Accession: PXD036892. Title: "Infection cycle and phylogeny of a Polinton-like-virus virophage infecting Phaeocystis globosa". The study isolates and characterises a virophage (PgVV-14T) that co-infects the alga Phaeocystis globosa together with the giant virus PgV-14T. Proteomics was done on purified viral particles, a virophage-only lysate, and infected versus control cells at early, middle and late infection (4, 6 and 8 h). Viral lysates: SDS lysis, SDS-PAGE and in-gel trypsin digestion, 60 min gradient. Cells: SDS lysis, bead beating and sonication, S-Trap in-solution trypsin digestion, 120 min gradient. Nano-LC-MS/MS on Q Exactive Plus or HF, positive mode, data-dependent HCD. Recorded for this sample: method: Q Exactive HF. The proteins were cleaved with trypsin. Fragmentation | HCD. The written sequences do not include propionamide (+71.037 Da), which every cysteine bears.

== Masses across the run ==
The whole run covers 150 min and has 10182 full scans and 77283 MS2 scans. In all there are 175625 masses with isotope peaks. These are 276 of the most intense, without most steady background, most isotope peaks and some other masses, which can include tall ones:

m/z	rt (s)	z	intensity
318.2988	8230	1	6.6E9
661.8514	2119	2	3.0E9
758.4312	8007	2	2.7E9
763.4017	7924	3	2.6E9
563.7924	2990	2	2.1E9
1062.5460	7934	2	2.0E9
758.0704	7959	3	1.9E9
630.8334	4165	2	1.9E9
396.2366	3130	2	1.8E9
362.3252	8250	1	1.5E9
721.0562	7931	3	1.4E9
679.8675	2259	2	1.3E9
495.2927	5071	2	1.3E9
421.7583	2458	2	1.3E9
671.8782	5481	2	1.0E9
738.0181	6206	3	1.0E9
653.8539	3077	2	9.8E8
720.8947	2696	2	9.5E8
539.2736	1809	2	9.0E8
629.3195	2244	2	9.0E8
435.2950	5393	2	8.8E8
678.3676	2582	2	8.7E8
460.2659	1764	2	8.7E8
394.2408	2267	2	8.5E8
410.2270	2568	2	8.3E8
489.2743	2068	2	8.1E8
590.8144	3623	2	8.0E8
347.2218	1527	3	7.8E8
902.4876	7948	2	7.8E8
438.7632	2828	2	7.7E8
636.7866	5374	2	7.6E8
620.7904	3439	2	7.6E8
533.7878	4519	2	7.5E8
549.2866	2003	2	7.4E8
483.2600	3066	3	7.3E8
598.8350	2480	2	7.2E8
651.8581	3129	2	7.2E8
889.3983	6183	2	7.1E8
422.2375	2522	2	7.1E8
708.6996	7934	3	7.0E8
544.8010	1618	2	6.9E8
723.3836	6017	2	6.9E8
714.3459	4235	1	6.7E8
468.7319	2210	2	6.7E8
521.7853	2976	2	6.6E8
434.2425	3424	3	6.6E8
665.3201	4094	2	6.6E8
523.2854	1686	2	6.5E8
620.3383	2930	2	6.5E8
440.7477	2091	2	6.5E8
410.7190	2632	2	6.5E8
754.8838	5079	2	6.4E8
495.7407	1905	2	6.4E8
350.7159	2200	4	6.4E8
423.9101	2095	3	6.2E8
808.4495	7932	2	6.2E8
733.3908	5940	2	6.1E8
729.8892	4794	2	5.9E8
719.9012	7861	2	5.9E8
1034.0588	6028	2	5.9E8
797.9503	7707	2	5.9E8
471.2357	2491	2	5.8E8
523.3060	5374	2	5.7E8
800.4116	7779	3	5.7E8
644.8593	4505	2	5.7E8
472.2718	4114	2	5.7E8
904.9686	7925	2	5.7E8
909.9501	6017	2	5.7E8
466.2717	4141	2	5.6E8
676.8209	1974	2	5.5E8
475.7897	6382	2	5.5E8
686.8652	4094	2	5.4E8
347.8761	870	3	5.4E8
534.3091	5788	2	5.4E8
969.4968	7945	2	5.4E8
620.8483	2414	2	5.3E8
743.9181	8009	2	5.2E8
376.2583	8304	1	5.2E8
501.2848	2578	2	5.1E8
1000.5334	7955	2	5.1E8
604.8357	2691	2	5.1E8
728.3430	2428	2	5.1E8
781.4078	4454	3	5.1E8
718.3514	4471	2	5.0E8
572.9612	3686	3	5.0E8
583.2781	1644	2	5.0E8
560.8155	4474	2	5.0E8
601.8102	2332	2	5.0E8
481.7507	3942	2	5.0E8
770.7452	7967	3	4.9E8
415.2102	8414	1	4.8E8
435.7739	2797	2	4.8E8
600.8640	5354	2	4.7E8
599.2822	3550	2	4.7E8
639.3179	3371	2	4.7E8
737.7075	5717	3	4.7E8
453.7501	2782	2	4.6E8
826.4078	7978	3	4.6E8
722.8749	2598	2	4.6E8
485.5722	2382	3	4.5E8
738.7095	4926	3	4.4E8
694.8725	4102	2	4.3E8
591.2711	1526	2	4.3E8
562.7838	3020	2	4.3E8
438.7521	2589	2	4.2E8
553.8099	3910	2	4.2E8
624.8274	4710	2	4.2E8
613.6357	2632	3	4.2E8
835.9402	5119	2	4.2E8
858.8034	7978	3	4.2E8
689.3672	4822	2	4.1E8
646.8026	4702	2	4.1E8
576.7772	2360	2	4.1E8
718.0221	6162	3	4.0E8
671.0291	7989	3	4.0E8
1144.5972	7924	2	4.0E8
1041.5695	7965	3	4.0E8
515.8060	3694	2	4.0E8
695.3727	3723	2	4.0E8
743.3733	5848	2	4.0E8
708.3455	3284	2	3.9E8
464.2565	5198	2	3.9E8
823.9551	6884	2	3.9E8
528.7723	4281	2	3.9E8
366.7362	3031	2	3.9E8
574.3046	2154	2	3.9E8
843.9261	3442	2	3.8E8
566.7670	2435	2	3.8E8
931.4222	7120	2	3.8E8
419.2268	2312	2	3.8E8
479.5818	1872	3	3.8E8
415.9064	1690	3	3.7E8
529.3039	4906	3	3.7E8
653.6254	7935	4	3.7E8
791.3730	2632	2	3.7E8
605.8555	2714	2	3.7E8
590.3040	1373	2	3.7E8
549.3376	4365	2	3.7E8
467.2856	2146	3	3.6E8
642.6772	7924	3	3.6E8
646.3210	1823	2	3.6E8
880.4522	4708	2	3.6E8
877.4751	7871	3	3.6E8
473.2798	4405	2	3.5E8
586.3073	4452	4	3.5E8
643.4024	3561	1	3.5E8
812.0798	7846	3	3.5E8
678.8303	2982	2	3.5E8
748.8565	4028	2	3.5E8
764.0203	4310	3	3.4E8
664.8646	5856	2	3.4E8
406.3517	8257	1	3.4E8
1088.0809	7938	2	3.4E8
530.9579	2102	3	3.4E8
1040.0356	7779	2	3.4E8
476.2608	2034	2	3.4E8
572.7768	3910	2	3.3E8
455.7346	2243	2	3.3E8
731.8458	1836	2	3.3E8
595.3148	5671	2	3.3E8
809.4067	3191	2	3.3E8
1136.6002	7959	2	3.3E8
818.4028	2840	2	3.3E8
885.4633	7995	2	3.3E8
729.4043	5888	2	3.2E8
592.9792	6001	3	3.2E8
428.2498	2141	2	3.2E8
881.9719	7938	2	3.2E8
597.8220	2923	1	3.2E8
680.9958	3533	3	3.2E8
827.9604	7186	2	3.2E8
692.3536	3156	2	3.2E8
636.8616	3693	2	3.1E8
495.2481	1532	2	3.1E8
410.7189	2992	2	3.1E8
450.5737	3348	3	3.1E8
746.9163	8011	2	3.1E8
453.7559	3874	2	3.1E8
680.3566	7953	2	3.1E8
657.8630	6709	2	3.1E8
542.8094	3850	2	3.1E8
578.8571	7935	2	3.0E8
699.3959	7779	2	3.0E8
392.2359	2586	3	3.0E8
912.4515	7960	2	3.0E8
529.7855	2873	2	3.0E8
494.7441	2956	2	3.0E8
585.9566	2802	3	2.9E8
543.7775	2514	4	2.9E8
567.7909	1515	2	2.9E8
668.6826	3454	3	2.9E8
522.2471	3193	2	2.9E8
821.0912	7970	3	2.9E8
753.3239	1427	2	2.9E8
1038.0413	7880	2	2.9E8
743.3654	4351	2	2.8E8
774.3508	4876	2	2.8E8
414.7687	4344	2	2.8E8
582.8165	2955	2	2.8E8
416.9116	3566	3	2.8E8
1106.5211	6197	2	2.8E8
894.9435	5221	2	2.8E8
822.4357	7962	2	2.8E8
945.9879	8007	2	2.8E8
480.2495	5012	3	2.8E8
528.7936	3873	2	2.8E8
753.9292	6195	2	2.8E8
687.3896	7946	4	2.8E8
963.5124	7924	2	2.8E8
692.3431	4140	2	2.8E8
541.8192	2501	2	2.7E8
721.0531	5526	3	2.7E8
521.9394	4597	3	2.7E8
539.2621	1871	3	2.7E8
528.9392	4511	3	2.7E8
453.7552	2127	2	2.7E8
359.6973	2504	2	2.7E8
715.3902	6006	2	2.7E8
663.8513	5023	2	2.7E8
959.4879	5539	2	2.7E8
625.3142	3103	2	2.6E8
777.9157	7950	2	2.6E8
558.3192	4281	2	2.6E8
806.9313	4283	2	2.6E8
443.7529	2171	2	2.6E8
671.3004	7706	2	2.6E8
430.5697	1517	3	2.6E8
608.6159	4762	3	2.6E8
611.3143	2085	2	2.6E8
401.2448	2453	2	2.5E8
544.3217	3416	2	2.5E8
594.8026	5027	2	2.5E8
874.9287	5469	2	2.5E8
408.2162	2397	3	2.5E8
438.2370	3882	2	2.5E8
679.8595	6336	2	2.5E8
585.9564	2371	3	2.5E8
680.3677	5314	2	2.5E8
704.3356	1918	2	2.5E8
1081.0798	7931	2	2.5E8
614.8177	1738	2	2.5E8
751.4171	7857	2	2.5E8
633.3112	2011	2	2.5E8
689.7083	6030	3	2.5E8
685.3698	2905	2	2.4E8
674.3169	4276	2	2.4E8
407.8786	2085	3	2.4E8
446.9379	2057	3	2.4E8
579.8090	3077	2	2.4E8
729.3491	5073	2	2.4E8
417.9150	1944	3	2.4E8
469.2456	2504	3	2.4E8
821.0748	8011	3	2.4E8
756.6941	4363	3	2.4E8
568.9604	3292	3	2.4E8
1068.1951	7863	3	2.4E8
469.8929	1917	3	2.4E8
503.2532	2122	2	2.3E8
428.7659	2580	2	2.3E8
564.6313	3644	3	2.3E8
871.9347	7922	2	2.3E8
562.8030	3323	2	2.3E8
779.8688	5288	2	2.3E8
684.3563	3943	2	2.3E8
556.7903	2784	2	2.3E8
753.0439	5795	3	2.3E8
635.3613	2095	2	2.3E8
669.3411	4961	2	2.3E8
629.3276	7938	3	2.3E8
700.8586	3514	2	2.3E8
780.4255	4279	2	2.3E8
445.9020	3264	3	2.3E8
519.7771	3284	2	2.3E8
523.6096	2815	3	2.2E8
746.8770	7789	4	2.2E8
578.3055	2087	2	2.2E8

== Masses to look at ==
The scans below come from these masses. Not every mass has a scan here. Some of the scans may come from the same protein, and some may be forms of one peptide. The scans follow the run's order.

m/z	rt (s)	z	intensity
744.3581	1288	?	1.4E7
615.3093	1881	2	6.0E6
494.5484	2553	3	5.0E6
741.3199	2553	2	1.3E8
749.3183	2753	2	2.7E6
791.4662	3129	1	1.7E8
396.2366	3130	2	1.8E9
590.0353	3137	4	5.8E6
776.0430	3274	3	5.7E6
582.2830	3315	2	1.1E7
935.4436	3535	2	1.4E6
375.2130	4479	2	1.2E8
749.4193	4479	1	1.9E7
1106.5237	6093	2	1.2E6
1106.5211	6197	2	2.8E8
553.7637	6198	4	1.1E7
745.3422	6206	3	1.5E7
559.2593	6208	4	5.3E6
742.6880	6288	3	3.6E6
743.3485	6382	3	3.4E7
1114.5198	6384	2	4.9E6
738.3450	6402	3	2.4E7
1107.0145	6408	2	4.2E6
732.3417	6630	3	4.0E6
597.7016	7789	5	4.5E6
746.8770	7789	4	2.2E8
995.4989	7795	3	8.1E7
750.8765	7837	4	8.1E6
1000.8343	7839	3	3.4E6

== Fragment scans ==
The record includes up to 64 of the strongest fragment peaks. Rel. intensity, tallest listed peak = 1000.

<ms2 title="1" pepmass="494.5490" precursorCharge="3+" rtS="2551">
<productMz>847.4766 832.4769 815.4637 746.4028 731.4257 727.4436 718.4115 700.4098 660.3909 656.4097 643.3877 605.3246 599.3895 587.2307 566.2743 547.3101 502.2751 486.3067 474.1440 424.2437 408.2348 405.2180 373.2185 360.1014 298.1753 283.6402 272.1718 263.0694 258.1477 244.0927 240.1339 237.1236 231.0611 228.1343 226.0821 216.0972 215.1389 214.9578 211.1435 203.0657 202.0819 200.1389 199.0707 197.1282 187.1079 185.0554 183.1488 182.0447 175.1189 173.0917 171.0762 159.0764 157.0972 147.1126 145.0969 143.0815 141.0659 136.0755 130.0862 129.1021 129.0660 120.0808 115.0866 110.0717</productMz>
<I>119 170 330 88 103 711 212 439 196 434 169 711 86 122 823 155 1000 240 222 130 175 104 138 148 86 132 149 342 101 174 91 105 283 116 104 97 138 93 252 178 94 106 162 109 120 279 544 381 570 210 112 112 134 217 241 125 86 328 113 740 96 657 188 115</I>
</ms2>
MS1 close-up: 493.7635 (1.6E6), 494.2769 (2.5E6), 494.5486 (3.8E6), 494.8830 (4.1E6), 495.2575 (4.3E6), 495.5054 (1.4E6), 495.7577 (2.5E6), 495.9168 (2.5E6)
Peak annotations: 175.1189 (y1), 566.2743 (y4), 283.6402 (y4 2+), 231.0611 (b2), 360.1014 (b3), 474.1440 (b4), 587.2307 (b5), 502.2751 (y4-CH4SO), 203.0657 (a2), 120.0808 (immonium F)
Putative peptide: DDENINSQPFM(ox)R
P(correct): 0.99
Close rivals: none
Probable co-eluting peptide: DM(ox)AGLLTPR [z=2] - 263.0694 (b2), 272.1718 (y2), 373.2185 (y3), 599.3895 (y5), 656.4097 (y6), 727.4436 (y7)

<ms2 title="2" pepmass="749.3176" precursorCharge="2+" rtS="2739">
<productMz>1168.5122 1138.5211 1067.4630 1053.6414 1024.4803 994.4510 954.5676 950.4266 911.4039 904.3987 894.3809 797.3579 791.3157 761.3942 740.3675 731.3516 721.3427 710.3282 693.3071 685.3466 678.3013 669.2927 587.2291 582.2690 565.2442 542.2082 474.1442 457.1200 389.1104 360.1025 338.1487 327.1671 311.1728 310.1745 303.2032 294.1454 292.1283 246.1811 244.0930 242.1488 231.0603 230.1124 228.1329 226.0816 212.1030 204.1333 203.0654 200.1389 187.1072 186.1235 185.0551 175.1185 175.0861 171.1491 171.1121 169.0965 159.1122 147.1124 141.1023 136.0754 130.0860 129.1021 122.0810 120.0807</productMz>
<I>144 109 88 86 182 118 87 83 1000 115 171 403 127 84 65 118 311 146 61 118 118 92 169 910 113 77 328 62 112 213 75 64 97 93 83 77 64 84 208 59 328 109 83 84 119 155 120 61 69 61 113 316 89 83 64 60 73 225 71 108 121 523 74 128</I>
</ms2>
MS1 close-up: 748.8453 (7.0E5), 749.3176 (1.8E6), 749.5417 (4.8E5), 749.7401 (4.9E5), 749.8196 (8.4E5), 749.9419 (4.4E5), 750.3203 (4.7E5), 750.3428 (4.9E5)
Relative to scan 1, the neutral mass is about 16.00 Da heavier. Shared peaks include scan 1's b2, b3, b4, b5 and y1. Shifted by that mass: that scan's y4 to 582.2690.
Peak annotations: 175.1185 (y1), 338.1487 (y2), 582.2690 (y4), 710.3282 (y5), 797.3579 (y6), 911.4039 (y7), 1024.4803 (y8), 1138.5211 (y9), 231.0603 (b2), 360.1025 (b3), 474.1442 (b4), 587.2291 (b5), 565.2442 (y4-NH3), 693.3071 (y5-NH3), 894.3809 (y7-NH3), 457.1200 (b4-NH3), 203.0654 (a2), 200.1389 (int(NI-CO)), 226.0816 (int(EN-H2O)), 228.1329 (int(NI)), 244.0930 (int(EN)), 120.0807 (immonium F)
Putative peptide: DDENINSQPFM(diox)R
P(correct): 0.90
Close rivals: none

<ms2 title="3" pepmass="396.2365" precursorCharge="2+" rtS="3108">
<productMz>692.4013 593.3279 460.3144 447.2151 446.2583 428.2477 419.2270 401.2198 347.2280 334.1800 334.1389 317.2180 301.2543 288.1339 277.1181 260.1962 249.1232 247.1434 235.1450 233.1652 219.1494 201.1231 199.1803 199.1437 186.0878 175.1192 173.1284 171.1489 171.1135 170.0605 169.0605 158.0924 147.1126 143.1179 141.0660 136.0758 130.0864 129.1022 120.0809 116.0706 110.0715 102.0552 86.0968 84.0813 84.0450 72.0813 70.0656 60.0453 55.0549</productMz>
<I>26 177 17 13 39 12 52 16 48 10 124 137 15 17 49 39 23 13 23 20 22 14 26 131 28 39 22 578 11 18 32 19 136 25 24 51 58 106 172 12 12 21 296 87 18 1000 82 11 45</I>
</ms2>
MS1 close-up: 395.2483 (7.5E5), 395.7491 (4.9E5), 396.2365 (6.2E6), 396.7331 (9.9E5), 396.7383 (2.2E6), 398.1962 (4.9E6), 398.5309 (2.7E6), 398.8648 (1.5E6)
Peak annotations: 147.1126 (y1), 260.1962 (y2), 317.2180 (y3), 446.2583 (y4), 593.3279 (y5), 692.4013 (y6), 199.1437 (b2), 129.1022 (y1-H2O), 130.0864 (y1-NH3), 428.2477 (y4-H2O), 171.1489 (a2), 143.1179 (int(GL-CO)), 171.1135 (int(GL)), 219.1494 (int(VF-CO)), 247.1434 (int(VF)), 249.1232 (int(FE-CO)), 277.1181 (int(FE)), 334.1389 (int(FEG)), 72.0813 (immonium V), 84.0450 (immonium E-H2O), 84.0813 (immonium K-NH3), 86.0968 (immonium L/I), 102.0552 (immonium E), 120.0809 (immonium F)
Putative peptide: VVFEGLK
P(correct): 0.99
Close rivals: none

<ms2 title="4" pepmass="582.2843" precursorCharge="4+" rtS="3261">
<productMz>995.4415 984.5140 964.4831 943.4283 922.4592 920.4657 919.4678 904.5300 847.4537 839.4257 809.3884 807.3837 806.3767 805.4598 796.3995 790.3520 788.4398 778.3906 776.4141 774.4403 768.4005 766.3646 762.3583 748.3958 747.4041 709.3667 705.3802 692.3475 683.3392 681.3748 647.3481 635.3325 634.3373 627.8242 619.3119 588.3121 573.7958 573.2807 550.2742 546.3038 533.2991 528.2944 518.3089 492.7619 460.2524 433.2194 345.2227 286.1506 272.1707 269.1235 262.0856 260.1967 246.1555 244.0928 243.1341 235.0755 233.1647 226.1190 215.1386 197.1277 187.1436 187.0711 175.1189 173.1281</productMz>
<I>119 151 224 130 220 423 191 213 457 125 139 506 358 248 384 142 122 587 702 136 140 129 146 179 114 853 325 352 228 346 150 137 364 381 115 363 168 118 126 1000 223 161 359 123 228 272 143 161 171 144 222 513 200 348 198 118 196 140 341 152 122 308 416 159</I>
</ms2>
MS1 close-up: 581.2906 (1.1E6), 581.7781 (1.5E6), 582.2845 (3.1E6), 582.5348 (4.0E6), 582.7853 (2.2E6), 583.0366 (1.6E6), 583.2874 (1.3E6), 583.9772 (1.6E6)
Peak annotations: 260.1967 (y2), 533.2991 (y5), 634.3373 (y6), 705.3802 (y7), 776.4141 (y8), 847.4537 (y9), 984.5140 (y10), 492.7619 (y10 2+), 627.8242 (y13 2+), 692.3475 (y14 2+), 809.3884 (y16 2+), 286.1506 (b2), 433.2194 (b3), 546.3038 (b4), 709.3667 (b5), 796.3995 (b6), 943.4283 (b7), 619.3119 (y13-NH3 2+), 683.3392 (y14-H2O 2+), 269.1235 (b2-NH3), 528.2944 (b4-H2O), 778.3906 (b6-H2O), 518.3089 (a4), 681.3748 (a5), 768.4005 (a6), 187.0711 (int(EG)), 215.1386 (int(EI-CO)), 235.0755 (int(SM(ox))), 243.1341 (int(EI))
Putative peptide: ERFLYSM(ox)EGVNHAAATSGEIK
P(correct): 0.99
Close rivals: none

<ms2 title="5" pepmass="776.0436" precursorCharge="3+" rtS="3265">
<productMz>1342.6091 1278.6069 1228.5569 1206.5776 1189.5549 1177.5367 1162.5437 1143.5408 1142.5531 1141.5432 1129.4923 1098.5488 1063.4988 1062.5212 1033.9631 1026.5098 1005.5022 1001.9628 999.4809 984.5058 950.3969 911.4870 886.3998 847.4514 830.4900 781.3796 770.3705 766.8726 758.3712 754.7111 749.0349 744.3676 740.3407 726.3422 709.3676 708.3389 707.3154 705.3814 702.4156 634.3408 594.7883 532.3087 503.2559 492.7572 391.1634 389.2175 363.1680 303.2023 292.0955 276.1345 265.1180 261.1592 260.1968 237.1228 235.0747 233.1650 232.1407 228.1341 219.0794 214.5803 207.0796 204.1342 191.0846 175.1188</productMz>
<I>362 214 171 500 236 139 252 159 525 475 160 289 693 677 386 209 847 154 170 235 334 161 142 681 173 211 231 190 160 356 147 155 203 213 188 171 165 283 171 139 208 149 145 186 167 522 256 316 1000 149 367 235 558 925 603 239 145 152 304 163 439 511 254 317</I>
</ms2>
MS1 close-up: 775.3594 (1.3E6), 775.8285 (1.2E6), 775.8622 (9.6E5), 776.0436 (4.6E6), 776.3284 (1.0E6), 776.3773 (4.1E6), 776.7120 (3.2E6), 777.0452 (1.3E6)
Same neutral mass as scan 4, in a different charge state and at about the same time. The peaks in common include that scan's b5, y2, y6, y7, y9, y10 and y10 2+.
Peak annotations: 260.1968 (y2), 634.3408 (y6), 705.3814 (y7), 847.4514 (y9), 984.5058 (y10), 492.7572 (y10 2+), 1098.5488 (y11), 709.3676 (b5), 1129.4923 (b9), 1228.5569 (b10), 1342.6091 (b11), 740.3407 (b12 2+), 1033.9631 (b19 2+), 1278.6069 (b11-CH4SO), 754.7111 (precursor-CH4SO 3+), 770.3705 (precursor-NH3 3+)
Putative peptide: ERFLYSM(ox)EGVNHAAATSGEIK
P(correct): 0.90
Close rivals: none

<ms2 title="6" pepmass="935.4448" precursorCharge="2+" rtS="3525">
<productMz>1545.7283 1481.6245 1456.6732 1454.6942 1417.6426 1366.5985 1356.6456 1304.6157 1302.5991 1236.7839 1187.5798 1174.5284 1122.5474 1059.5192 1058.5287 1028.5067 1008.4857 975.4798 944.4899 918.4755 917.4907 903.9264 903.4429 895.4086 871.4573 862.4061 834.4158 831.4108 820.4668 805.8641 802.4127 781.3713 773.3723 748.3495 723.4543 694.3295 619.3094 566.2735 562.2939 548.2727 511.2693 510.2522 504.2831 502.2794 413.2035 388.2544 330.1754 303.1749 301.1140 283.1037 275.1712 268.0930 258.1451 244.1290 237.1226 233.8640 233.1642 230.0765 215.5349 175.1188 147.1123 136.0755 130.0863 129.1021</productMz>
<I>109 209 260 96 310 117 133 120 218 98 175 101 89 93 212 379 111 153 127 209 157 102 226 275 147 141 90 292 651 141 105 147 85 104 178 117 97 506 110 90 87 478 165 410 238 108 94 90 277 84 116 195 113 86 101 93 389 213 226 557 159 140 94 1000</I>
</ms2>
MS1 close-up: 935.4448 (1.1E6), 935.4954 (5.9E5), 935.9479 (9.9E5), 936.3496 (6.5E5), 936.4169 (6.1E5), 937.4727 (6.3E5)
Against scan 1, the neutral mass is about 388.25 Da heavier. Shared peaks include scan 1's y1 and y4. Shifted by that mass: scan 1's b2 to 619.3094 (b5 here), b3 to 748.3495 (b6 here), b4 to 862.4061 (b7 here), b5 to 975.4798 (b8 here).
Peak annotations: 175.1188 (y1), 566.2735 (y4), 694.3295 (y5), 781.3713 (y6), 895.4086 (y7), 1008.4857 (y8), 1122.5474 (y9), 1366.5985 (y11), 1481.6245 (y12), 504.2831 (b4), 619.3094 (b5), 748.3495 (b6), 862.4061 (b7), 975.4798 (b8), 1304.6157 (b11), 502.2794 (y4-CH4SO), 831.4108 (y7-CH4SO), 944.4899 (y8-CH4SO), 1187.5798 (y10-CH4SO), 1302.5991 (y11-CH4SO), 1417.6426 (y12-CH4SO), 1545.7283 (y13-CH4SO), 233.1642 (a2), 903.4429 (precursor-CH4SO 2+)
Putative peptide: FLKDDENINSQPFM(ox)R
P(correct): 0.90
Close rivals: FLKDDENINSQP(ox)FMR (0.10)

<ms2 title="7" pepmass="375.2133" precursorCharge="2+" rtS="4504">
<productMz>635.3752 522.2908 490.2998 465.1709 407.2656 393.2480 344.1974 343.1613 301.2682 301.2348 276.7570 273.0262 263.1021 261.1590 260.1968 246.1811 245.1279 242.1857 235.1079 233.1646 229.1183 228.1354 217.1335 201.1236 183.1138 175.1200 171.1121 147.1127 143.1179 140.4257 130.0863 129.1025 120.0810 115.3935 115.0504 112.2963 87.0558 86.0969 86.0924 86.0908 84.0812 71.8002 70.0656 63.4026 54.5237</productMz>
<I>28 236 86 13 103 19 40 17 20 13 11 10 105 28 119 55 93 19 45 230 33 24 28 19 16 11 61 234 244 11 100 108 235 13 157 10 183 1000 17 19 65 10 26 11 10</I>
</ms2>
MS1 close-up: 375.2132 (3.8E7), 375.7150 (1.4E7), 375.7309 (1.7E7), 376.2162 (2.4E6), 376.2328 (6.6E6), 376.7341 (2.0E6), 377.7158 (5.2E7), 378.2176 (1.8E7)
Peak annotations: 147.1127 (y1), 260.1968 (y2), 407.2656 (y3), 522.2908 (y4), 635.3752 (y5), 115.0504 (b2), 228.1354 (b3), 343.1613 (b4), 129.1025 (y1-H2O), 130.0863 (y1-NH3), 242.1857 (y2-H2O), 87.0558 (a2), 143.1179 (int(GL-CO)), 171.1121 (int(GL)), 201.1236 (int(LD-CO)), 229.1183 (int(LD)), 233.1646 (int(FL-CO)), 235.1079 (int(DF-CO)), 261.1590 (int(FL)), 263.1021 (int(DF)), 84.0812 (immonium K-NH3), 86.0969 (immonium L/I), 120.0810 (immonium F)
Putative peptide: GGLDFLK
P(correct): 0.99
Close rivals: none

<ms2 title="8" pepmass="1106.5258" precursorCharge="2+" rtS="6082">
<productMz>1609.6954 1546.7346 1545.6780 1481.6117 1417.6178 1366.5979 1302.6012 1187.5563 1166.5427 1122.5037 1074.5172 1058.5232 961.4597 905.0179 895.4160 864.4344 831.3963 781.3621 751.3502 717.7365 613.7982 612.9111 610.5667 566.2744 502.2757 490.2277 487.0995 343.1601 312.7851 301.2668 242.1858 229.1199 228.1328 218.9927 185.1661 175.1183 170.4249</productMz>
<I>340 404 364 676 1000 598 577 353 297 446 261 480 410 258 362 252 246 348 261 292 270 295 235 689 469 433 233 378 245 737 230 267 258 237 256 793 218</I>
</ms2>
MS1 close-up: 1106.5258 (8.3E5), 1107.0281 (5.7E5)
Relative to scan 6, this peptide measures about 342.16 Da heavier. The peaks in common include that scan's y1, y4, y6, y11 and y12. Moved by the same mass: scan 6's b5 to 961.4597 (b9 here).
Peak annotations: 175.1183 (y1), 566.2744 (y4), 781.3621 (y6), 1366.5979 (y11), 1481.6117 (y12), 228.1328 (b3), 343.1601 (b4), 490.2277 (b5), 961.4597 (b9), 502.2757 (y4-CH4SO), 1302.6012 (y11-CH4SO), 1074.5172 (precursor-CH4SO 2+)
Putative peptide: GGLDFLKDDENINSQPFM(ox)R
P(correct): 0.65
Close rivals: GGLDFLKDDENINSQP(ox)FMR (0.10)

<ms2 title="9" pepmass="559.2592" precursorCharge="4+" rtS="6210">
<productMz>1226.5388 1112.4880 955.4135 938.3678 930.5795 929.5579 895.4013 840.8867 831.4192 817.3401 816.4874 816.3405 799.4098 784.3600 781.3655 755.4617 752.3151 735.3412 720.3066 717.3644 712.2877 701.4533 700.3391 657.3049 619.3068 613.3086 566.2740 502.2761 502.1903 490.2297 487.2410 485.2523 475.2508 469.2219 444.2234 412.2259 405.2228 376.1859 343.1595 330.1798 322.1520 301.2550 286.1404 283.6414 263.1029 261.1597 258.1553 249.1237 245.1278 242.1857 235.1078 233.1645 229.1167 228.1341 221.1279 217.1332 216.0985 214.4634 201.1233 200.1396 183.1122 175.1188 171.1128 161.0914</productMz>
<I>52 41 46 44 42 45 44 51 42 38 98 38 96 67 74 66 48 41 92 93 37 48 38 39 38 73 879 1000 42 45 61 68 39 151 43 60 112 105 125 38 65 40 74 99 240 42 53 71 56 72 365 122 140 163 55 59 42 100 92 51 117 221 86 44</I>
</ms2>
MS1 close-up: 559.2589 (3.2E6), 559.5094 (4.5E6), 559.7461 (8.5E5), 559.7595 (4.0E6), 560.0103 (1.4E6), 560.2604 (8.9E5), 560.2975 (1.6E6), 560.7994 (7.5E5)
Compared with scan 6, this peptide measures about 364.13 Da heavier. Shared peaks include that scan's y1, y4, y6 and y7. Moved by the same mass: scan 6's b6 to 1112.4880 (b10 here), b7 to 1226.5388 (b11 here).
Peak annotations: 175.1188 (y1), 322.1520 (y2), 469.2219 (y3), 566.2740 (y4), 283.6414 (y4 2+), 781.3655 (y6), 895.4013 (y7), 752.3151 (y12 2+), 228.1341 (b3), 343.1595 (b4), 490.2297 (b5), 1112.4880 (b10), 1226.5388 (b11), 258.1553 (y2-CH4SO), 405.2228 (y3-CH4SO), 502.2761 (y4-CH4SO), 717.3644 (y6-CH4SO), 720.3066 (y12-CH4SO 2+), 200.1396 (a3), 286.1404 (int(GLD)), 376.1859 (int(LDF))
Putative peptide: GGLDFLKDDENINSQPFM(ox)R with a sodium ion in place of a proton (+21.982 Da); the site is not settled
P(correct): 0.90
Close rivals: none

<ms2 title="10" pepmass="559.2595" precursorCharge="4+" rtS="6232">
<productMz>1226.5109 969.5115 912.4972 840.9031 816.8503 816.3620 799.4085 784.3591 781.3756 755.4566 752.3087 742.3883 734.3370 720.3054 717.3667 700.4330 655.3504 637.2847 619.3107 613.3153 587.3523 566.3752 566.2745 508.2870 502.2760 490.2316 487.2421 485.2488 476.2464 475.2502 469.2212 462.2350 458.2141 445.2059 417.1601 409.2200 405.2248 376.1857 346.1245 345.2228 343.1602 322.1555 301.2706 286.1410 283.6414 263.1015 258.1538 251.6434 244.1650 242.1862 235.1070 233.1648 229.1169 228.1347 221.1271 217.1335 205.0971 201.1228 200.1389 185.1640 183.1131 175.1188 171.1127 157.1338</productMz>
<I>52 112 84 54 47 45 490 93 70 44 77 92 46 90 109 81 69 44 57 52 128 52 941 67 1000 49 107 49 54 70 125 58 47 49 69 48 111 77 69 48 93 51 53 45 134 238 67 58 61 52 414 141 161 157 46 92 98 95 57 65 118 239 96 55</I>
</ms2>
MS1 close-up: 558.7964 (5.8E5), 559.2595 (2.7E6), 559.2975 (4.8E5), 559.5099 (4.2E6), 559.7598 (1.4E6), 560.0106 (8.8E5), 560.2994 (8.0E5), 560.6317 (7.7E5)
The same precursor as scan 9 and at about the same time. Shared peaks include that scan's b5, y1, y2, y3, y4, y4 2+, y6 and y12 2+.
Peak annotations: 175.1188 (y1), 322.1555 (y2), 469.2212 (y3), 566.2745 (y4), 283.6414 (y4 2+), 781.3756 (y6), 637.2847 (y10 2+), 752.3087 (y12 2+), 816.3620 (y13 2+), 228.1347 (b3), 343.1602 (b4), 490.2316 (b5), 1226.5109 (b11), 258.1538 (y2-CH4SO), 405.2248 (y3-CH4SO), 502.2760 (y4-CH4SO), 251.6434 (y4-CH4SO 2+), 717.3667 (y6-CH4SO), 784.3591 (y13-CH4SO 2+), 200.1389 (a3), 462.2350 (a5), 286.1410 (int(GLD)), 376.1857 (int(LDF))
Putative peptide: GGLDFLKDDENINSQPFM(ox)R with a sodium ion in place of a proton (+21.982 Da) (unlocalised)
P(correct): 0.90
Close rivals: none

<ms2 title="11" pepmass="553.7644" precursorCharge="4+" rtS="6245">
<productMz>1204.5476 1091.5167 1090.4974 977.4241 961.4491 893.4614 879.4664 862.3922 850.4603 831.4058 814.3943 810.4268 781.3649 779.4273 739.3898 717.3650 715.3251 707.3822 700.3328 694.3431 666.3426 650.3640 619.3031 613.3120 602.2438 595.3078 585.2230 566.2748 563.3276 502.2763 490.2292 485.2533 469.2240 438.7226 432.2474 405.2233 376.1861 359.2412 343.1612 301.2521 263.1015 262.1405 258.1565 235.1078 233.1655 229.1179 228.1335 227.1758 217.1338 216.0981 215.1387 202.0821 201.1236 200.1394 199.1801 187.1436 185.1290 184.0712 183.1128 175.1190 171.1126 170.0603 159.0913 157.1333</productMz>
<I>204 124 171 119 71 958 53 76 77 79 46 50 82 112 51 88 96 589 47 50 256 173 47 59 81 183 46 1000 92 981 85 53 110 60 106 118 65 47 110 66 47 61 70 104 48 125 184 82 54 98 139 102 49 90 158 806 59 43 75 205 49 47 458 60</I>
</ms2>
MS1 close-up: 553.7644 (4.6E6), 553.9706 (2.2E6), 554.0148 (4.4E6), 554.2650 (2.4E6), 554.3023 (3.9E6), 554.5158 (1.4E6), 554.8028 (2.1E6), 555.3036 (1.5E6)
Against scan 9, the neutral mass is about 21.98 Da lighter. The peaks in common include scan 9's b3, b4, b5, y1, y3, y4 and y6. Moved by the same mass: scan 9's b10 to 1090.4974, b11 to 1204.5476.
Peak annotations: 175.1190 (y1), 469.2240 (y3), 566.2748 (y4), 781.3649 (y6), 228.1335 (b3), 343.1612 (b4), 490.2292 (b5), 1090.4974 (b10), 1204.5476 (b11), 258.1565 (y2-CH4SO), 405.2233 (y3-CH4SO), 502.2763 (y4-CH4SO), 717.3650 (y6-CH4SO), 831.4058 (y7-CH4SO), 200.1394 (a3), 376.1861 (int(LDF))
Putative peptide: GGLDFLKDDENINSQPFM(ox)R
P(correct): 0.99
Close rivals: none

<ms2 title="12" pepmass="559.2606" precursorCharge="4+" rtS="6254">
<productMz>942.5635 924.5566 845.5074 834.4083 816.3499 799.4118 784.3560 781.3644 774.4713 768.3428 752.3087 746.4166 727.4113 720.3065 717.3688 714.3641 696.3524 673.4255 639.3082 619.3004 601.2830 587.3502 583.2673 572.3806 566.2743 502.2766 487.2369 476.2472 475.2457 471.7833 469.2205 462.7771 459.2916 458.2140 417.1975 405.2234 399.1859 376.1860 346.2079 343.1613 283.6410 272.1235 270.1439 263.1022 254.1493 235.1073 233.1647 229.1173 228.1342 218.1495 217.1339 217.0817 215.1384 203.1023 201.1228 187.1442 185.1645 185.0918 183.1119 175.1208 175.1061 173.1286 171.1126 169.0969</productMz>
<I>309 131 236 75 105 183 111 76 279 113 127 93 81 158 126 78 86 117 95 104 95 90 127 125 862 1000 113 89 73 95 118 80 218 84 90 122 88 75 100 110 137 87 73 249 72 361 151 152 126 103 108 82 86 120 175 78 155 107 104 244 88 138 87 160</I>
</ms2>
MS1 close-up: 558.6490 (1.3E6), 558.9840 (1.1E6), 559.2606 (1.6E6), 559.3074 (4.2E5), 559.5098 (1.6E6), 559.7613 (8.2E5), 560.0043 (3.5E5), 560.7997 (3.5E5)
Peak annotations: 175.1208 (y1), 469.2205 (y3), 566.2743 (y4), 283.6410 (y4 2+), 781.3644 (y6), 752.3087 (y12 2+), 816.3499 (y13 2+), 228.1342 (b3), 343.1613 (b4), 405.2234 (y3-CH4SO), 502.2766 (y4-CH4SO), 717.3688 (y6-CH4SO), 720.3065 (y12-CH4SO 2+), 784.3560 (y13-CH4SO 2+)
Putative peptide: GGLDFLKDDENINSQPFM(ox)R plus a sodium ion in place of a proton (+21.982 Da), site not determined
P(correct): 0.40
Close rivals: none

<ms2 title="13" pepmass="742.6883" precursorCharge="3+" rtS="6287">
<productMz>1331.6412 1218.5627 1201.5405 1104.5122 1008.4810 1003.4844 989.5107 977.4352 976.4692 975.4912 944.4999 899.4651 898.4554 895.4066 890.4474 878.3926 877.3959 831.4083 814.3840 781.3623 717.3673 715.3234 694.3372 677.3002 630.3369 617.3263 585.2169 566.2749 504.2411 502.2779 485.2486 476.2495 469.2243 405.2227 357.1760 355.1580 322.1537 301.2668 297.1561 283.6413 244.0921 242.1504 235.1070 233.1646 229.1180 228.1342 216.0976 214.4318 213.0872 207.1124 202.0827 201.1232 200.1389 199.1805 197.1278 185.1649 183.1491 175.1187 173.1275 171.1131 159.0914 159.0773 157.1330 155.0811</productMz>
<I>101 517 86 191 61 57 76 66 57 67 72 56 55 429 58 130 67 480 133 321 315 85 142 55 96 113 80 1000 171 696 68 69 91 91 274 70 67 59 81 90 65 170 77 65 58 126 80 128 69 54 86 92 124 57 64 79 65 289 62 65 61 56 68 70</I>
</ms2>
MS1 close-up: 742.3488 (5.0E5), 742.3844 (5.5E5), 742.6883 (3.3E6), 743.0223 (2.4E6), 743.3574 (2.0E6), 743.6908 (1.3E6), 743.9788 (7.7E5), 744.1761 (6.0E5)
Peak annotations: no assignments
Putative peptide: unidentified

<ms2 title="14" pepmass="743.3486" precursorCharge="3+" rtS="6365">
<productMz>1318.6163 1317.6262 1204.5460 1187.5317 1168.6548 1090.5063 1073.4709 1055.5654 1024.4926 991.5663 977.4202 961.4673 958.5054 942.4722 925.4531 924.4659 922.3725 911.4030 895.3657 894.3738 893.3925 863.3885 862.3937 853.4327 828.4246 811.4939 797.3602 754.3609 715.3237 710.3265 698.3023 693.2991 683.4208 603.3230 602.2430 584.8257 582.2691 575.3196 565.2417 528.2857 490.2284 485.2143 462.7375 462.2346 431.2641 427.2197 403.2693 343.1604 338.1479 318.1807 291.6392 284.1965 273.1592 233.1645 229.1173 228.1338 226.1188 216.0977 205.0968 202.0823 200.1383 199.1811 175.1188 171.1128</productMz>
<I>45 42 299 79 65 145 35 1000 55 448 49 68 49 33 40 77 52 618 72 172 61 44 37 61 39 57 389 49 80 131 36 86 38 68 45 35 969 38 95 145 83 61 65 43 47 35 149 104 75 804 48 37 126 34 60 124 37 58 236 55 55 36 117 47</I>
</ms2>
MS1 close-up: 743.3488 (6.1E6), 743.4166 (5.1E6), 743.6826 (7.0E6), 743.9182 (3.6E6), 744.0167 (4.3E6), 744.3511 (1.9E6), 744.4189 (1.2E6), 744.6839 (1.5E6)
Relative to scan 2, the neutral mass is about 730.40 Da heavier. Shared peaks include that scan's y1, y2, y4, y5, y6, y7 and y8. Shifted by that mass: scan 2's b2 to 961.4673 (b9 here), b3 to 1090.5063 (b10 here), b4 to 1204.5460 (b11 here), b5 to 1317.6262 (b12 here).
Peak annotations: 175.1188 (y1), 338.1479 (y2), 485.2143 (y3), 582.2691 (y4), 291.6392 (y4 2+), 710.3265 (y5), 797.3602 (y6), 911.4030 (y7), 1024.4926 (y8), 228.1338 (b3), 343.1604 (b4), 490.2284 (b5), 961.4673 (b9), 1090.5063 (b10), 1204.5460 (b11), 1317.6262 (b12), 565.2417 (y4-NH3), 693.2991 (y5-NH3), 893.3925 (y7-H2O), 894.3738 (y7-NH3), 828.4246 (b8-H2O), 1073.4709 (b10-NH3), 1187.5317 (b11-NH3), 200.1383 (a3), 462.2346 (a5), 171.1128 (int(GL)), 202.0823 (int(NS)), 216.0977 (int(SQ)), 226.1188 (int(QP)), 229.1173 (int(LD))
Putative peptide: GGLDFLKDDENINSQPFM(diox)R
P(correct): 0.90
Close rivals: none

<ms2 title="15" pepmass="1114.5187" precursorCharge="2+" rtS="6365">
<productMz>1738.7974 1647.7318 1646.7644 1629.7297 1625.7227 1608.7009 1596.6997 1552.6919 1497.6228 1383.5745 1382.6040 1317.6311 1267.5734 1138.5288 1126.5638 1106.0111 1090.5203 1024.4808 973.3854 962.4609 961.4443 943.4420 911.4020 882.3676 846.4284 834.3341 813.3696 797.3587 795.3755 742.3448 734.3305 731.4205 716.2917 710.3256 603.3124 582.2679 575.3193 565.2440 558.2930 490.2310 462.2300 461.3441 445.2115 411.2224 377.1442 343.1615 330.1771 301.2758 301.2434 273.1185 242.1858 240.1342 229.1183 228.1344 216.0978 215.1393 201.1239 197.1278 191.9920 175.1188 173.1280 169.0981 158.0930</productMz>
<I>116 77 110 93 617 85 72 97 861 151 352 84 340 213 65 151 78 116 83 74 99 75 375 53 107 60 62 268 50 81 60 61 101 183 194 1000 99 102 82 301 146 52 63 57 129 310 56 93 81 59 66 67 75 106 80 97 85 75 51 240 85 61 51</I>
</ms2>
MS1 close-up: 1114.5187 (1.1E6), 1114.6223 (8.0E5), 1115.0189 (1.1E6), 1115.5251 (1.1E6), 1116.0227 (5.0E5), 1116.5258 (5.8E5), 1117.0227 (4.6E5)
Relative to scan 11, this peptide measures about 15.99 Da heavier. Shared peaks include that scan's b3, b4, b5 and y1. Shifted by that mass: that scan's y4 to 582.2679, y6 to 797.3587.
Peak annotations: 175.1188 (y1), 582.2679 (y4), 710.3256 (y5), 797.3587 (y6), 911.4020 (y7), 1024.4808 (y8), 1138.5288 (y9), 1267.5734 (y10), 1382.6040 (y11), 1497.6228 (y12), 1625.7227 (y13), 813.3696 (y13 2+), 1738.7974 (y14), 943.4420 (y15 2+), 228.1344 (b3), 343.1615 (b4), 490.2310 (b5), 603.3124 (b6), 846.4284 (b8), 1317.6311 (b12), 1646.7644 (b15), 158.0930 (y1-NH3), 565.2440 (y4-NH3), 1608.7009 (y13-NH3), 1629.7297 (b15-NH3), 575.3193 (a6), 1106.0111 (precursor-NH3 2+), 201.1239 (int(LD-CO)), 216.0978 (int(SQ)), 229.1183 (int(LD)), 242.1858 (int(LK))
Putative peptide: GGLDFLKDDENINSQP(ox)FM(ox)R
P(correct): 0.75
Close rivals: none

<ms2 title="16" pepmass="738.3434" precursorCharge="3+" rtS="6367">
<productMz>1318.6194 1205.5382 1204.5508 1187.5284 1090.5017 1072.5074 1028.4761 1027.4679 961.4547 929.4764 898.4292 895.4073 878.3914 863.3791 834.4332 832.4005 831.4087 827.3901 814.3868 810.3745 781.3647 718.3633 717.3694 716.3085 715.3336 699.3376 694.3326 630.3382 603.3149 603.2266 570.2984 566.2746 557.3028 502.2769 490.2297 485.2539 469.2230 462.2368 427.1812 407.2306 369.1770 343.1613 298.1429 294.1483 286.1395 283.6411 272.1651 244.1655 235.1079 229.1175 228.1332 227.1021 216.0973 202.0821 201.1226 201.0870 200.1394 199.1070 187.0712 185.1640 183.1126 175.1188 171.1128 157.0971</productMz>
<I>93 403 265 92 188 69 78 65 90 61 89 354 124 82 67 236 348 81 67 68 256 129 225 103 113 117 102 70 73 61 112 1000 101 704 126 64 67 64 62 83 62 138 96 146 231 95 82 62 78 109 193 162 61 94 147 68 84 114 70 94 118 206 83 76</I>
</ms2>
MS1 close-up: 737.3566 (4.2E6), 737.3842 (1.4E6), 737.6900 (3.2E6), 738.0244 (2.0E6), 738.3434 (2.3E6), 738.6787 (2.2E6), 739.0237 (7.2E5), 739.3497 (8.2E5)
Compared with scan 11, the neutral mass is about 0.98 Da heavier. The peaks in common include that scan's b3, b4, b5, b10, y1, y3, y4 and y6. Shifted by that mass: that scan's b11 to 1205.5382.
Peak annotations: 175.1188 (y1), 469.2230 (y3), 566.2746 (y4), 283.6411 (y4 2+), 694.3326 (y5), 781.3647 (y6), 895.4073 (y7), 228.1332 (b3), 343.1613 (b4), 490.2297 (b5), 603.3149 (b6), 961.4547 (b9), 1090.5017 (b10), 1205.5382 (b11), 1318.6194 (b12), 502.2769 (y4-CH4SO), 630.3382 (y5-CH4SO), 717.3694 (y6-CH4SO), 831.4087 (y7-CH4SO), 1187.5284 (b11-H2O), 200.1394 (a3), 462.2368 (a5), 171.1128 (int(GL)), 201.1226 (int(LD-CO)), 202.0821 (int(NS)), 216.0973 (int(SQ)), 229.1175 (int(LD)), 286.1395 (int(GLD))
Putative peptide: GGLDFLKDDEN(deam)INSQPFM(ox)R
P(correct): 0.85
Close rivals: none

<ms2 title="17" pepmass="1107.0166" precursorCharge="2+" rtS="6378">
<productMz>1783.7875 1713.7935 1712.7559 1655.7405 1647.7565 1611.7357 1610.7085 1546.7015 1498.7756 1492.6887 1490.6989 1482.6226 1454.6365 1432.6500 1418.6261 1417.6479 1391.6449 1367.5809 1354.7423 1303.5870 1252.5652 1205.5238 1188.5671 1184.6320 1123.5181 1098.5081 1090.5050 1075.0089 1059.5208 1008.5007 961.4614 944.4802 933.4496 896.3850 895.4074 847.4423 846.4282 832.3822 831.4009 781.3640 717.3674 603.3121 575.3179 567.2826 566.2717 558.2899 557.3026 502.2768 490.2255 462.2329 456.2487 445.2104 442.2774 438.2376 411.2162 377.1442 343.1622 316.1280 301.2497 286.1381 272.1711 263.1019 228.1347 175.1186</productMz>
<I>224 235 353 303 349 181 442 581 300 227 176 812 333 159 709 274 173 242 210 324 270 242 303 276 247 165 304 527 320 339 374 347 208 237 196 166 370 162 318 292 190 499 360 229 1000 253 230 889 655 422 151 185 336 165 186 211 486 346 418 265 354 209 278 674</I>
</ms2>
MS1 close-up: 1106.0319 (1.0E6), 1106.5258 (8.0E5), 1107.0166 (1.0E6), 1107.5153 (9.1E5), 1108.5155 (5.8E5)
The same neutral mass as scan 16, at another charge and at about the same time. Recurring here: that scan's b6, b9, b10, b11, y1, y4, y6 and y7.
Peak annotations: 175.1186 (y1), 566.2717 (y4), 781.3640 (y6), 895.4074 (y7), 1008.5007 (y8), 1123.5181 (y9), 1252.5652 (y10), 1367.5809 (y11), 1482.6226 (y12), 1610.7085 (y13), 228.1347 (b3), 343.1622 (b4), 490.2255 (b5), 603.3121 (b6), 846.4282 (b8), 961.4614 (b9), 1090.5050 (b10), 1205.5238 (b11), 1432.6500 (b13), 1647.7565 (b15), 502.2768 (y4-CH4SO), 717.3674 (y6-CH4SO), 1059.5208 (y9-CH4SO), 1188.5671 (y10-CH4SO), 1303.5870 (y11-CH4SO), 1546.7015 (y13-CH4SO), 462.2329 (a5), 575.3179 (a6), 1075.0089 (precursor-CH4SO 2+), 1098.5081 (precursor-NH3 2+), 286.1381 (int(GLD))
Putative peptide: GGLDFLKDDEN(deam)INSQPFM(ox)R
P(correct): 0.85
Close rivals: GGLDFLKDDEN(deam)INSQP(ox)FMR (0.10)

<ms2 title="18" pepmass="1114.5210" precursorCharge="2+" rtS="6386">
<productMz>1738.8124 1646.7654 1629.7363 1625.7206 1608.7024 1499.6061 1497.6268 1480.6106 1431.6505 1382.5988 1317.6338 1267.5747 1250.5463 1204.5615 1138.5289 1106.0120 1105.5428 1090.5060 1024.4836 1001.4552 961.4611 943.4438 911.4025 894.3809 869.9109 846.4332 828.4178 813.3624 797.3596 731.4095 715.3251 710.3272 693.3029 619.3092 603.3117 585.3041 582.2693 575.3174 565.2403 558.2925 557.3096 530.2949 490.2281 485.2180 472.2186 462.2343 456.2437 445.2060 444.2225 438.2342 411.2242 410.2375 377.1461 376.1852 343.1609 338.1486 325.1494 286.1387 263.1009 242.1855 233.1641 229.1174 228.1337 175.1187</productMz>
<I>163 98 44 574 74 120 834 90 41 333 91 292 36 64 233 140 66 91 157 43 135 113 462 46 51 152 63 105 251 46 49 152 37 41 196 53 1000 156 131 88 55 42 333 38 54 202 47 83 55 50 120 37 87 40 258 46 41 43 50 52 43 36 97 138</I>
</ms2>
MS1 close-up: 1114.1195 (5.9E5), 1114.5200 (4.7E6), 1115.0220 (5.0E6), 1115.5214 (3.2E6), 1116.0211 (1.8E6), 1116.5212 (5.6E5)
Same neutral mass as scan 14, at another charge and at about the same time. Shared peaks include that scan's y1, y2, y3, y4, y5, y6, y7 and y8.
Peak annotations: 175.1187 (y1), 338.1486 (y2), 485.2180 (y3), 582.2693 (y4), 710.3272 (y5), 797.3596 (y6), 911.4025 (y7), 1024.4836 (y8), 1138.5289 (y9), 1267.5747 (y10), 1382.5988 (y11), 1497.6268 (y12), 1625.7206 (y13), 813.3624 (y13 2+), 1738.8124 (y14), 869.9109 (y14 2+), 943.4438 (y15 2+), 228.1337 (b3), 343.1609 (b4), 490.2281 (b5), 603.3117 (b6), 731.4095 (b7), 846.4332 (b8), 961.4611 (b9), 1090.5060 (b10), 1317.6338 (b12), 1646.7654 (b15), 565.2403 (y4-NH3), 693.3029 (y5-NH3), 894.3809 (y7-NH3), 1250.5463 (y10-NH3), 1480.6106 (y12-NH3), 1608.7024 (y13-NH3), 325.1494 (b4-H2O), 472.2186 (b5-H2O), 585.3041 (b6-H2O), 828.4178 (b8-H2O), 1629.7363 (b15-NH3), 462.2343 (a5), 575.3174 (a6), 1106.0120 (precursor-NH3 2+), 229.1174 (int(LD)), 242.1855 (int(LK)), 263.1009 (int(DF)), 286.1387 (int(GLD)), 376.1852 (int(LDF))
Putative peptide: GGLDFLKDDENINSQPFM(diox)R
P(correct): 0.90
Close rivals: none

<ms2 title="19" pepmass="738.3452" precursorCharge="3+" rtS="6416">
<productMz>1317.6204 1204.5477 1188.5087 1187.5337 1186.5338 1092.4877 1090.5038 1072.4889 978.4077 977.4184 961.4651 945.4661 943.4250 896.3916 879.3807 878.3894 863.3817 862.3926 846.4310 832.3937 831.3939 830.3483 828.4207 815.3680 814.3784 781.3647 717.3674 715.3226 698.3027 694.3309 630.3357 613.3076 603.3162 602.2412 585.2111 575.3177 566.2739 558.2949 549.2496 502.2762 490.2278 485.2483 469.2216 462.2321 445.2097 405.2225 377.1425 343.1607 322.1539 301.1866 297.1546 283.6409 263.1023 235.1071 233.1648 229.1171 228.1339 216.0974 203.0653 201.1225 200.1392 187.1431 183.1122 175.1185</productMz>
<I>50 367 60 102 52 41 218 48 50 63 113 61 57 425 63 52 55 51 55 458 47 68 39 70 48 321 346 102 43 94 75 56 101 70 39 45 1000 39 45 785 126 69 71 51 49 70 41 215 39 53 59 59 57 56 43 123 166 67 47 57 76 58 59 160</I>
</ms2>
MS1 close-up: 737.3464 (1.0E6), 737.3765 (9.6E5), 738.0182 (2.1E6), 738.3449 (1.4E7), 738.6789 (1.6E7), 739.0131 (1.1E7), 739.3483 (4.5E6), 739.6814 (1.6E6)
Same neutral mass as scan 17, in a different charge state. A modification may sit on another residue here, which would move the fragments between the two sites. Shared peaks include scan 17's b5, b6, b8, b9, b10, y1, y4 and y6.
Peak annotations: 175.1185 (y1), 322.1539 (y2), 469.2216 (y3), 566.2739 (y4), 283.6409 (y4 2+), 694.3309 (y5), 781.3647 (y6), 896.3916 (y7), 862.3926 (y14 2+), 228.1339 (b3), 343.1607 (b4), 490.2278 (b5), 603.3162 (b6), 846.4310 (b8), 961.4651 (b9), 1090.5038 (b10), 1204.5477 (b11), 1317.6204 (b12), 405.2225 (y3-CH4SO), 502.2762 (y4-CH4SO), 549.2496 (y4-NH3), 630.3357 (y5-CH4SO), 717.3674 (y6-CH4SO), 832.3937 (y7-CH4SO), 878.3894 (y7-H2O), 828.4207 (b8-H2O), 1072.4889 (b10-H2O), 1186.5338 (b11-H2O), 815.3680 (b15-H2O 2+), 200.1392 (a3), 462.2321 (a5), 575.3177 (a6), 201.1225 (int(LD-CO)), 203.0653 (int(N(deam)S)), 216.0974 (int(SQ)), 229.1171 (int(LD)), 235.1071 (int(DF-CO)), 263.1023 (int(DF))
Putative peptide: GGLDFLKDDENIN(deam)SQPFM(ox)R
P(correct): 0.98
Close rivals: none

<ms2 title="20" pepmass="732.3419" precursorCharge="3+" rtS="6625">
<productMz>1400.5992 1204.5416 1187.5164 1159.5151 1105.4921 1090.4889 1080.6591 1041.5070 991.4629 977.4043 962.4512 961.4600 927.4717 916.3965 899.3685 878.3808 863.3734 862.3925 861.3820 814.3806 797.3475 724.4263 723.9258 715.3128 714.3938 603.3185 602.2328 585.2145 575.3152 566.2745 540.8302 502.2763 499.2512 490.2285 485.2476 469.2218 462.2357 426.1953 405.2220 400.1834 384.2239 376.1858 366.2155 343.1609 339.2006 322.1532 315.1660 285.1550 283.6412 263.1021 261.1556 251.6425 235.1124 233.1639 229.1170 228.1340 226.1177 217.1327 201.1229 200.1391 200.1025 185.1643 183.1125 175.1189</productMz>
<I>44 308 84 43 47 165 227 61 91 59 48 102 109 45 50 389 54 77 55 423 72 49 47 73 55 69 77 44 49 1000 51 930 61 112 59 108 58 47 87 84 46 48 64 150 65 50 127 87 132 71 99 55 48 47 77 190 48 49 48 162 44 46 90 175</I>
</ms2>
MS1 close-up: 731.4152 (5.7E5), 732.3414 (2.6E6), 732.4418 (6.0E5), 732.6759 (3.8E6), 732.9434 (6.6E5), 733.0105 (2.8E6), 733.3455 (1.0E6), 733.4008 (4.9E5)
Against scan 11, this peptide measures about 17.02 Da lighter. The peaks in common include scan 11's b3, b4, b5, b11, y1, y3 and y4.
Peak annotations: 175.1189 (y1), 322.1532 (y2), 469.2218 (y3), 235.1124 (y3 2+), 566.2745 (y4), 283.6412 (y4 2+), 878.3808 (y7), 991.4629 (y8), 228.1340 (b3), 343.1609 (b4), 490.2285 (b5), 603.3185 (b6), 961.4600 (b9), 1204.5416 (b11), 405.2220 (y3-CH4SO), 502.2763 (y4-CH4SO), 251.6425 (y4-CH4SO 2+), 814.3806 (y7-CH4SO), 927.4717 (y8-CH4SO), 1041.5070 (y9-CH4SO), 1400.5992 (y12-CH4SO), 1187.5164 (b11-NH3), 200.1391 (a3), 315.1660 (a4), 462.2357 (a5), 575.3152 (a6), 201.1229 (int(LD-CO)), 226.1177 (int(QP)), 229.1170 (int(LD)), 263.1021 (int(DF)), 376.1858 (int(LDF)), 426.1953 (int(IN(-nh3)SQ))
Putative peptide: GGLDFLKDDENIN(-nh3)SQPFM(ox)R
P(correct): 0.50
Close rivals: GGLDFLKDDENINSQ(-nh3)PFM(ox)R (0.20)

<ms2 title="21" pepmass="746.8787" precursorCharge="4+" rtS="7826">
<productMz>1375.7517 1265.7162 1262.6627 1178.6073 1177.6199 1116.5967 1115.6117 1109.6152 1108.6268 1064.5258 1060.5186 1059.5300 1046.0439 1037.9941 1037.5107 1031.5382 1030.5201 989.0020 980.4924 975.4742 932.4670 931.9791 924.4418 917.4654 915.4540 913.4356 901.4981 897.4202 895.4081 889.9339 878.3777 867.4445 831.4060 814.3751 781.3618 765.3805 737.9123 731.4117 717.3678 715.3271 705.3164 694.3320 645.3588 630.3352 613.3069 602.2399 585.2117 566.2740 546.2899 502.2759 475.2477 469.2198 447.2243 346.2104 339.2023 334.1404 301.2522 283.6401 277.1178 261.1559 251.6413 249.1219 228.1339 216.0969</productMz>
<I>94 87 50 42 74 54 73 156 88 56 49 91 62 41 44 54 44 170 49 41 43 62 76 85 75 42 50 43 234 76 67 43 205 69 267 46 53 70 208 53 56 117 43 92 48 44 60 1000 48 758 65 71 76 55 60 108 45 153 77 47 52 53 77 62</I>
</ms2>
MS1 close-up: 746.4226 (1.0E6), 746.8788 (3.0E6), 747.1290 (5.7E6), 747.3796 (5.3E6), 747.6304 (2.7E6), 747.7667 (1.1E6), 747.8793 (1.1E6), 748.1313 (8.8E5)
Compared with scan 11, this peptide measures about 772.46 Da heavier. Shared peaks include that scan's y3, y4 and y6. Moved by the same mass: that scan's b4 to 1115.6117 (b11 here), b5 to 1262.6627 (b12 here).
Peak annotations: 469.2198 (y3), 566.2740 (y4), 283.6401 (y4 2+), 694.3320 (y5), 781.3618 (y6), 895.4081 (y7), 346.2104 (b3), 475.2477 (b4), 645.3588 (b6), 1115.6117 (b11), 1262.6627 (b12), 1375.7517 (b13), 867.4445 (b16 2+), 931.9791 (b17 2+), 989.0020 (b18 2+), 502.2759 (y4-CH4SO), 251.6413 (y4-CH4SO 2+), 630.3352 (y5-CH4SO), 717.3678 (y6-CH4SO), 831.4060 (y7-CH4SO), 878.3777 (y7-NH3), 980.4924 (b18-NH3 2+), 228.1339 (int(GGL)), 334.1404 (int(FEG)), 447.2243 (int(FEGL))
Putative peptide: VVFEGLKGGLDFLKDDENINSQPFM(ox)R
P(correct): 0.99
Close rivals: none

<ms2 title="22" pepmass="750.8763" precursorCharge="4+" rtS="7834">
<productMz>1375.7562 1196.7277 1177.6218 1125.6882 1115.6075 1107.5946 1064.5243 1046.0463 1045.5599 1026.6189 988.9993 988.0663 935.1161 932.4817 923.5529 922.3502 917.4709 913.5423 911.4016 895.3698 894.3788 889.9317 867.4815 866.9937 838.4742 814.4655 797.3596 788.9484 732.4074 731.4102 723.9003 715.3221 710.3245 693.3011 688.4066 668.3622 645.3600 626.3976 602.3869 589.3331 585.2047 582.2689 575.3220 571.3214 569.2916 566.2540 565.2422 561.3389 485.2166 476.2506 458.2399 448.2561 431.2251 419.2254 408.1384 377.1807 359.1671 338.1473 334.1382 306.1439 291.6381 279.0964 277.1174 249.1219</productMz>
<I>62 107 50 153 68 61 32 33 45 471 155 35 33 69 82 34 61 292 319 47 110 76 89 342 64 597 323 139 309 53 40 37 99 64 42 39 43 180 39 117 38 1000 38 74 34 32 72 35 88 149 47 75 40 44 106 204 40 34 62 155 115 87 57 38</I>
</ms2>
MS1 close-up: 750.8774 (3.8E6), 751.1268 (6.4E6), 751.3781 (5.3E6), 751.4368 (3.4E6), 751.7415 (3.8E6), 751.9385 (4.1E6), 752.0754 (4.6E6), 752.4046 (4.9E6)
Peak annotations: 338.1473 (y2), 485.2166 (y3), 582.2689 (y4), 291.6381 (y4 2+), 710.3245 (y5), 797.3596 (y6), 911.4016 (y7), 645.3600 (b6), 1115.6075 (b11), 1375.7562 (b13), 988.9993 (b18 2+), 565.2422 (y4-NH3), 693.3011 (y5-NH3), 894.3788 (y7-NH3), 334.1382 (int(FEG))
Putative peptide: VVFEGLKGGLDFLKDDENINSQPFM(diox)R
P(correct): 0.40
Close rivals: none

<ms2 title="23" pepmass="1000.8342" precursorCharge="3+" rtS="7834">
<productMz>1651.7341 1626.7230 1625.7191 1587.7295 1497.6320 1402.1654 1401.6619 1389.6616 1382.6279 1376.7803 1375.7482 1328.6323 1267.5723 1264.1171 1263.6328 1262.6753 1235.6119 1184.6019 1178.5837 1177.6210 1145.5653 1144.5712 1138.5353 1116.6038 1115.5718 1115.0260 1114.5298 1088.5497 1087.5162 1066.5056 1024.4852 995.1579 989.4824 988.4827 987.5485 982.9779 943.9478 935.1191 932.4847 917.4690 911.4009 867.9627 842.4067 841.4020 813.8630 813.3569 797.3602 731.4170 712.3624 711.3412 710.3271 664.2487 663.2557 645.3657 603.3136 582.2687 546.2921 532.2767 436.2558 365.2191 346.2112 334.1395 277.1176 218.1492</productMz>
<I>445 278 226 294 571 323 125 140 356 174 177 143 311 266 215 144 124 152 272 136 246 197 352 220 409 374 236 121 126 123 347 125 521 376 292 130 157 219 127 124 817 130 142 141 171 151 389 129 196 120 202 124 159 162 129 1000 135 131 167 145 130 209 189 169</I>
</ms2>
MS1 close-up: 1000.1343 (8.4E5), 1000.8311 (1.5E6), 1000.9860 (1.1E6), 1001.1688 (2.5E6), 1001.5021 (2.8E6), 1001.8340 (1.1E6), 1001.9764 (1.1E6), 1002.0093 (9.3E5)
Against scan 21, the neutral mass is about 16.00 Da heavier. Shared peaks include scan 21's b3, b6, b12 and b13. Moved by the same mass: scan 21's y4 to 582.2687, y5 to 710.3271, y6 to 797.3602, y7 to 911.4009.
Peak annotations: 582.2687 (y4), 710.3271 (y5), 797.3602 (y6), 911.4009 (y7), 1024.4852 (y8), 1138.5353 (y9), 1267.5723 (y10), 1382.6279 (y11), 1497.6320 (y12), 1625.7191 (y13), 813.3569 (y13 2+), 1114.5298 (y19 2+), 1178.5837 (y20 2+), 1263.6328 (y22 2+), 1401.6619 (y24 2+), 346.2112 (b3), 532.2767 (b5), 645.3657 (b6), 1262.6753 (b12), 1375.7482 (b13), 995.1579 (precursor-NH3 3+), 277.1176 (int(FE)), 334.1395 (int(FEG)), 813.8630 (y13 2+ M+1), 1115.0260 (y19 2+ M+1), 1402.1654 (y24 2+ M+1), 1626.7230 (y13 M+1)
Putative peptide: VVFEGLKGGLDFLKDDENINSQP(ox)FM(ox)R
P(correct): 0.70
Close rivals: none

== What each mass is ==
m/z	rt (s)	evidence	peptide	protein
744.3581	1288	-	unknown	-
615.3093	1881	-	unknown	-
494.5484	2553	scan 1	DDENINSQPFM(ox)R	rbcL
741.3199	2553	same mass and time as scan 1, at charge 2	DDENINSQPFM(ox)R	rbcL
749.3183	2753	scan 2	DDENINSQPFM(diox)R	rbcL
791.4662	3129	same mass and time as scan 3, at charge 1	VVFEGLK	rbcL
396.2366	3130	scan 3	VVFEGLK	rbcL
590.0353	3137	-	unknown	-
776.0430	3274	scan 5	ERFLYSM(ox)EGVNHAAATSGEIK	rbcL
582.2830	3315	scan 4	ERFLYSM(ox)EGVNHAAATSGEIK	rbcL
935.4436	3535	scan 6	FLKDDENINSQPFM(ox)R (site uncertain)	rbcL
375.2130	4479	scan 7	GGLDFLK	rbcL
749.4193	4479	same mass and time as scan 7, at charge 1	GGLDFLK	rbcL
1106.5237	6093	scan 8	GGLDFLKDDENINSQPFM(ox)R (uncertain)	rbcL, if the peptide is right
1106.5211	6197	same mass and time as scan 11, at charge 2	GGLDFLKDDENINSQPFM(ox)R	rbcL
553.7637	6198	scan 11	GGLDFLKDDENINSQPFM(ox)R	rbcL
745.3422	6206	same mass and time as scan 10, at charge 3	GGLDFLKDDENINSQPFM(ox)R + a sodium ion in place of a proton (+21.982 Da) (site open)	rbcL
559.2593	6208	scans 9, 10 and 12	GGLDFLKDDENINSQPFM(ox)R and a sodium ion in place of a proton (+21.982 Da), position not fixed by the fragments	rbcL
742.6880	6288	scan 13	unknown	-
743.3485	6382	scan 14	GGLDFLKDDENINSQPFM(diox)R	rbcL
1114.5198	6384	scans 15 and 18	GGLDFLKDDENINSQPFM(diox)R	rbcL
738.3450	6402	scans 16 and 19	GGLDFLKDDENIN(deam)SQPFM(ox)R	rbcL
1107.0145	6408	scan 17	GGLDFLKDDEN(deam)INSQPFM(ox)R (site uncertain)	rbcL
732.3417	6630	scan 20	GGLDFLKDDENIN(-nh3)SQPFM(ox)R (uncertain)	rbcL, if the peptide is right
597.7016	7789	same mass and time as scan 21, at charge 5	VVFEGLKGGLDFLKDDENINSQPFM(ox)R	rbcL
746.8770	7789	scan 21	VVFEGLKGGLDFLKDDENINSQPFM(ox)R	rbcL
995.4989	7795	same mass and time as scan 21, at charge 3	VVFEGLKGGLDFLKDDENINSQPFM(ox)R	rbcL
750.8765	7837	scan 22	VVFEGLKGGLDFLKDDENINSQPFM(diox)R (only a guess)	rbcL, if the peptide is right
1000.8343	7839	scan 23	VVFEGLKGGLDFLKDDENINSQP(ox)FM(ox)R (uncertain)	rbcL, if the peptide is right

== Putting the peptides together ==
- Scans 1, 2, 3, 4, 5, 6, 7, 9, 10, 11, 14, 16, 17, 18, 19 and 21: 7 peptides of Ribulose bisphosphate carboxylase large chain (rbcL, G9FID8, Phaeocystis antarctica). These scans cover residues 192-217 and 220-240 of its 488 residues. Scans 8, 12, 15, 20, 22 and 23 may belong here too.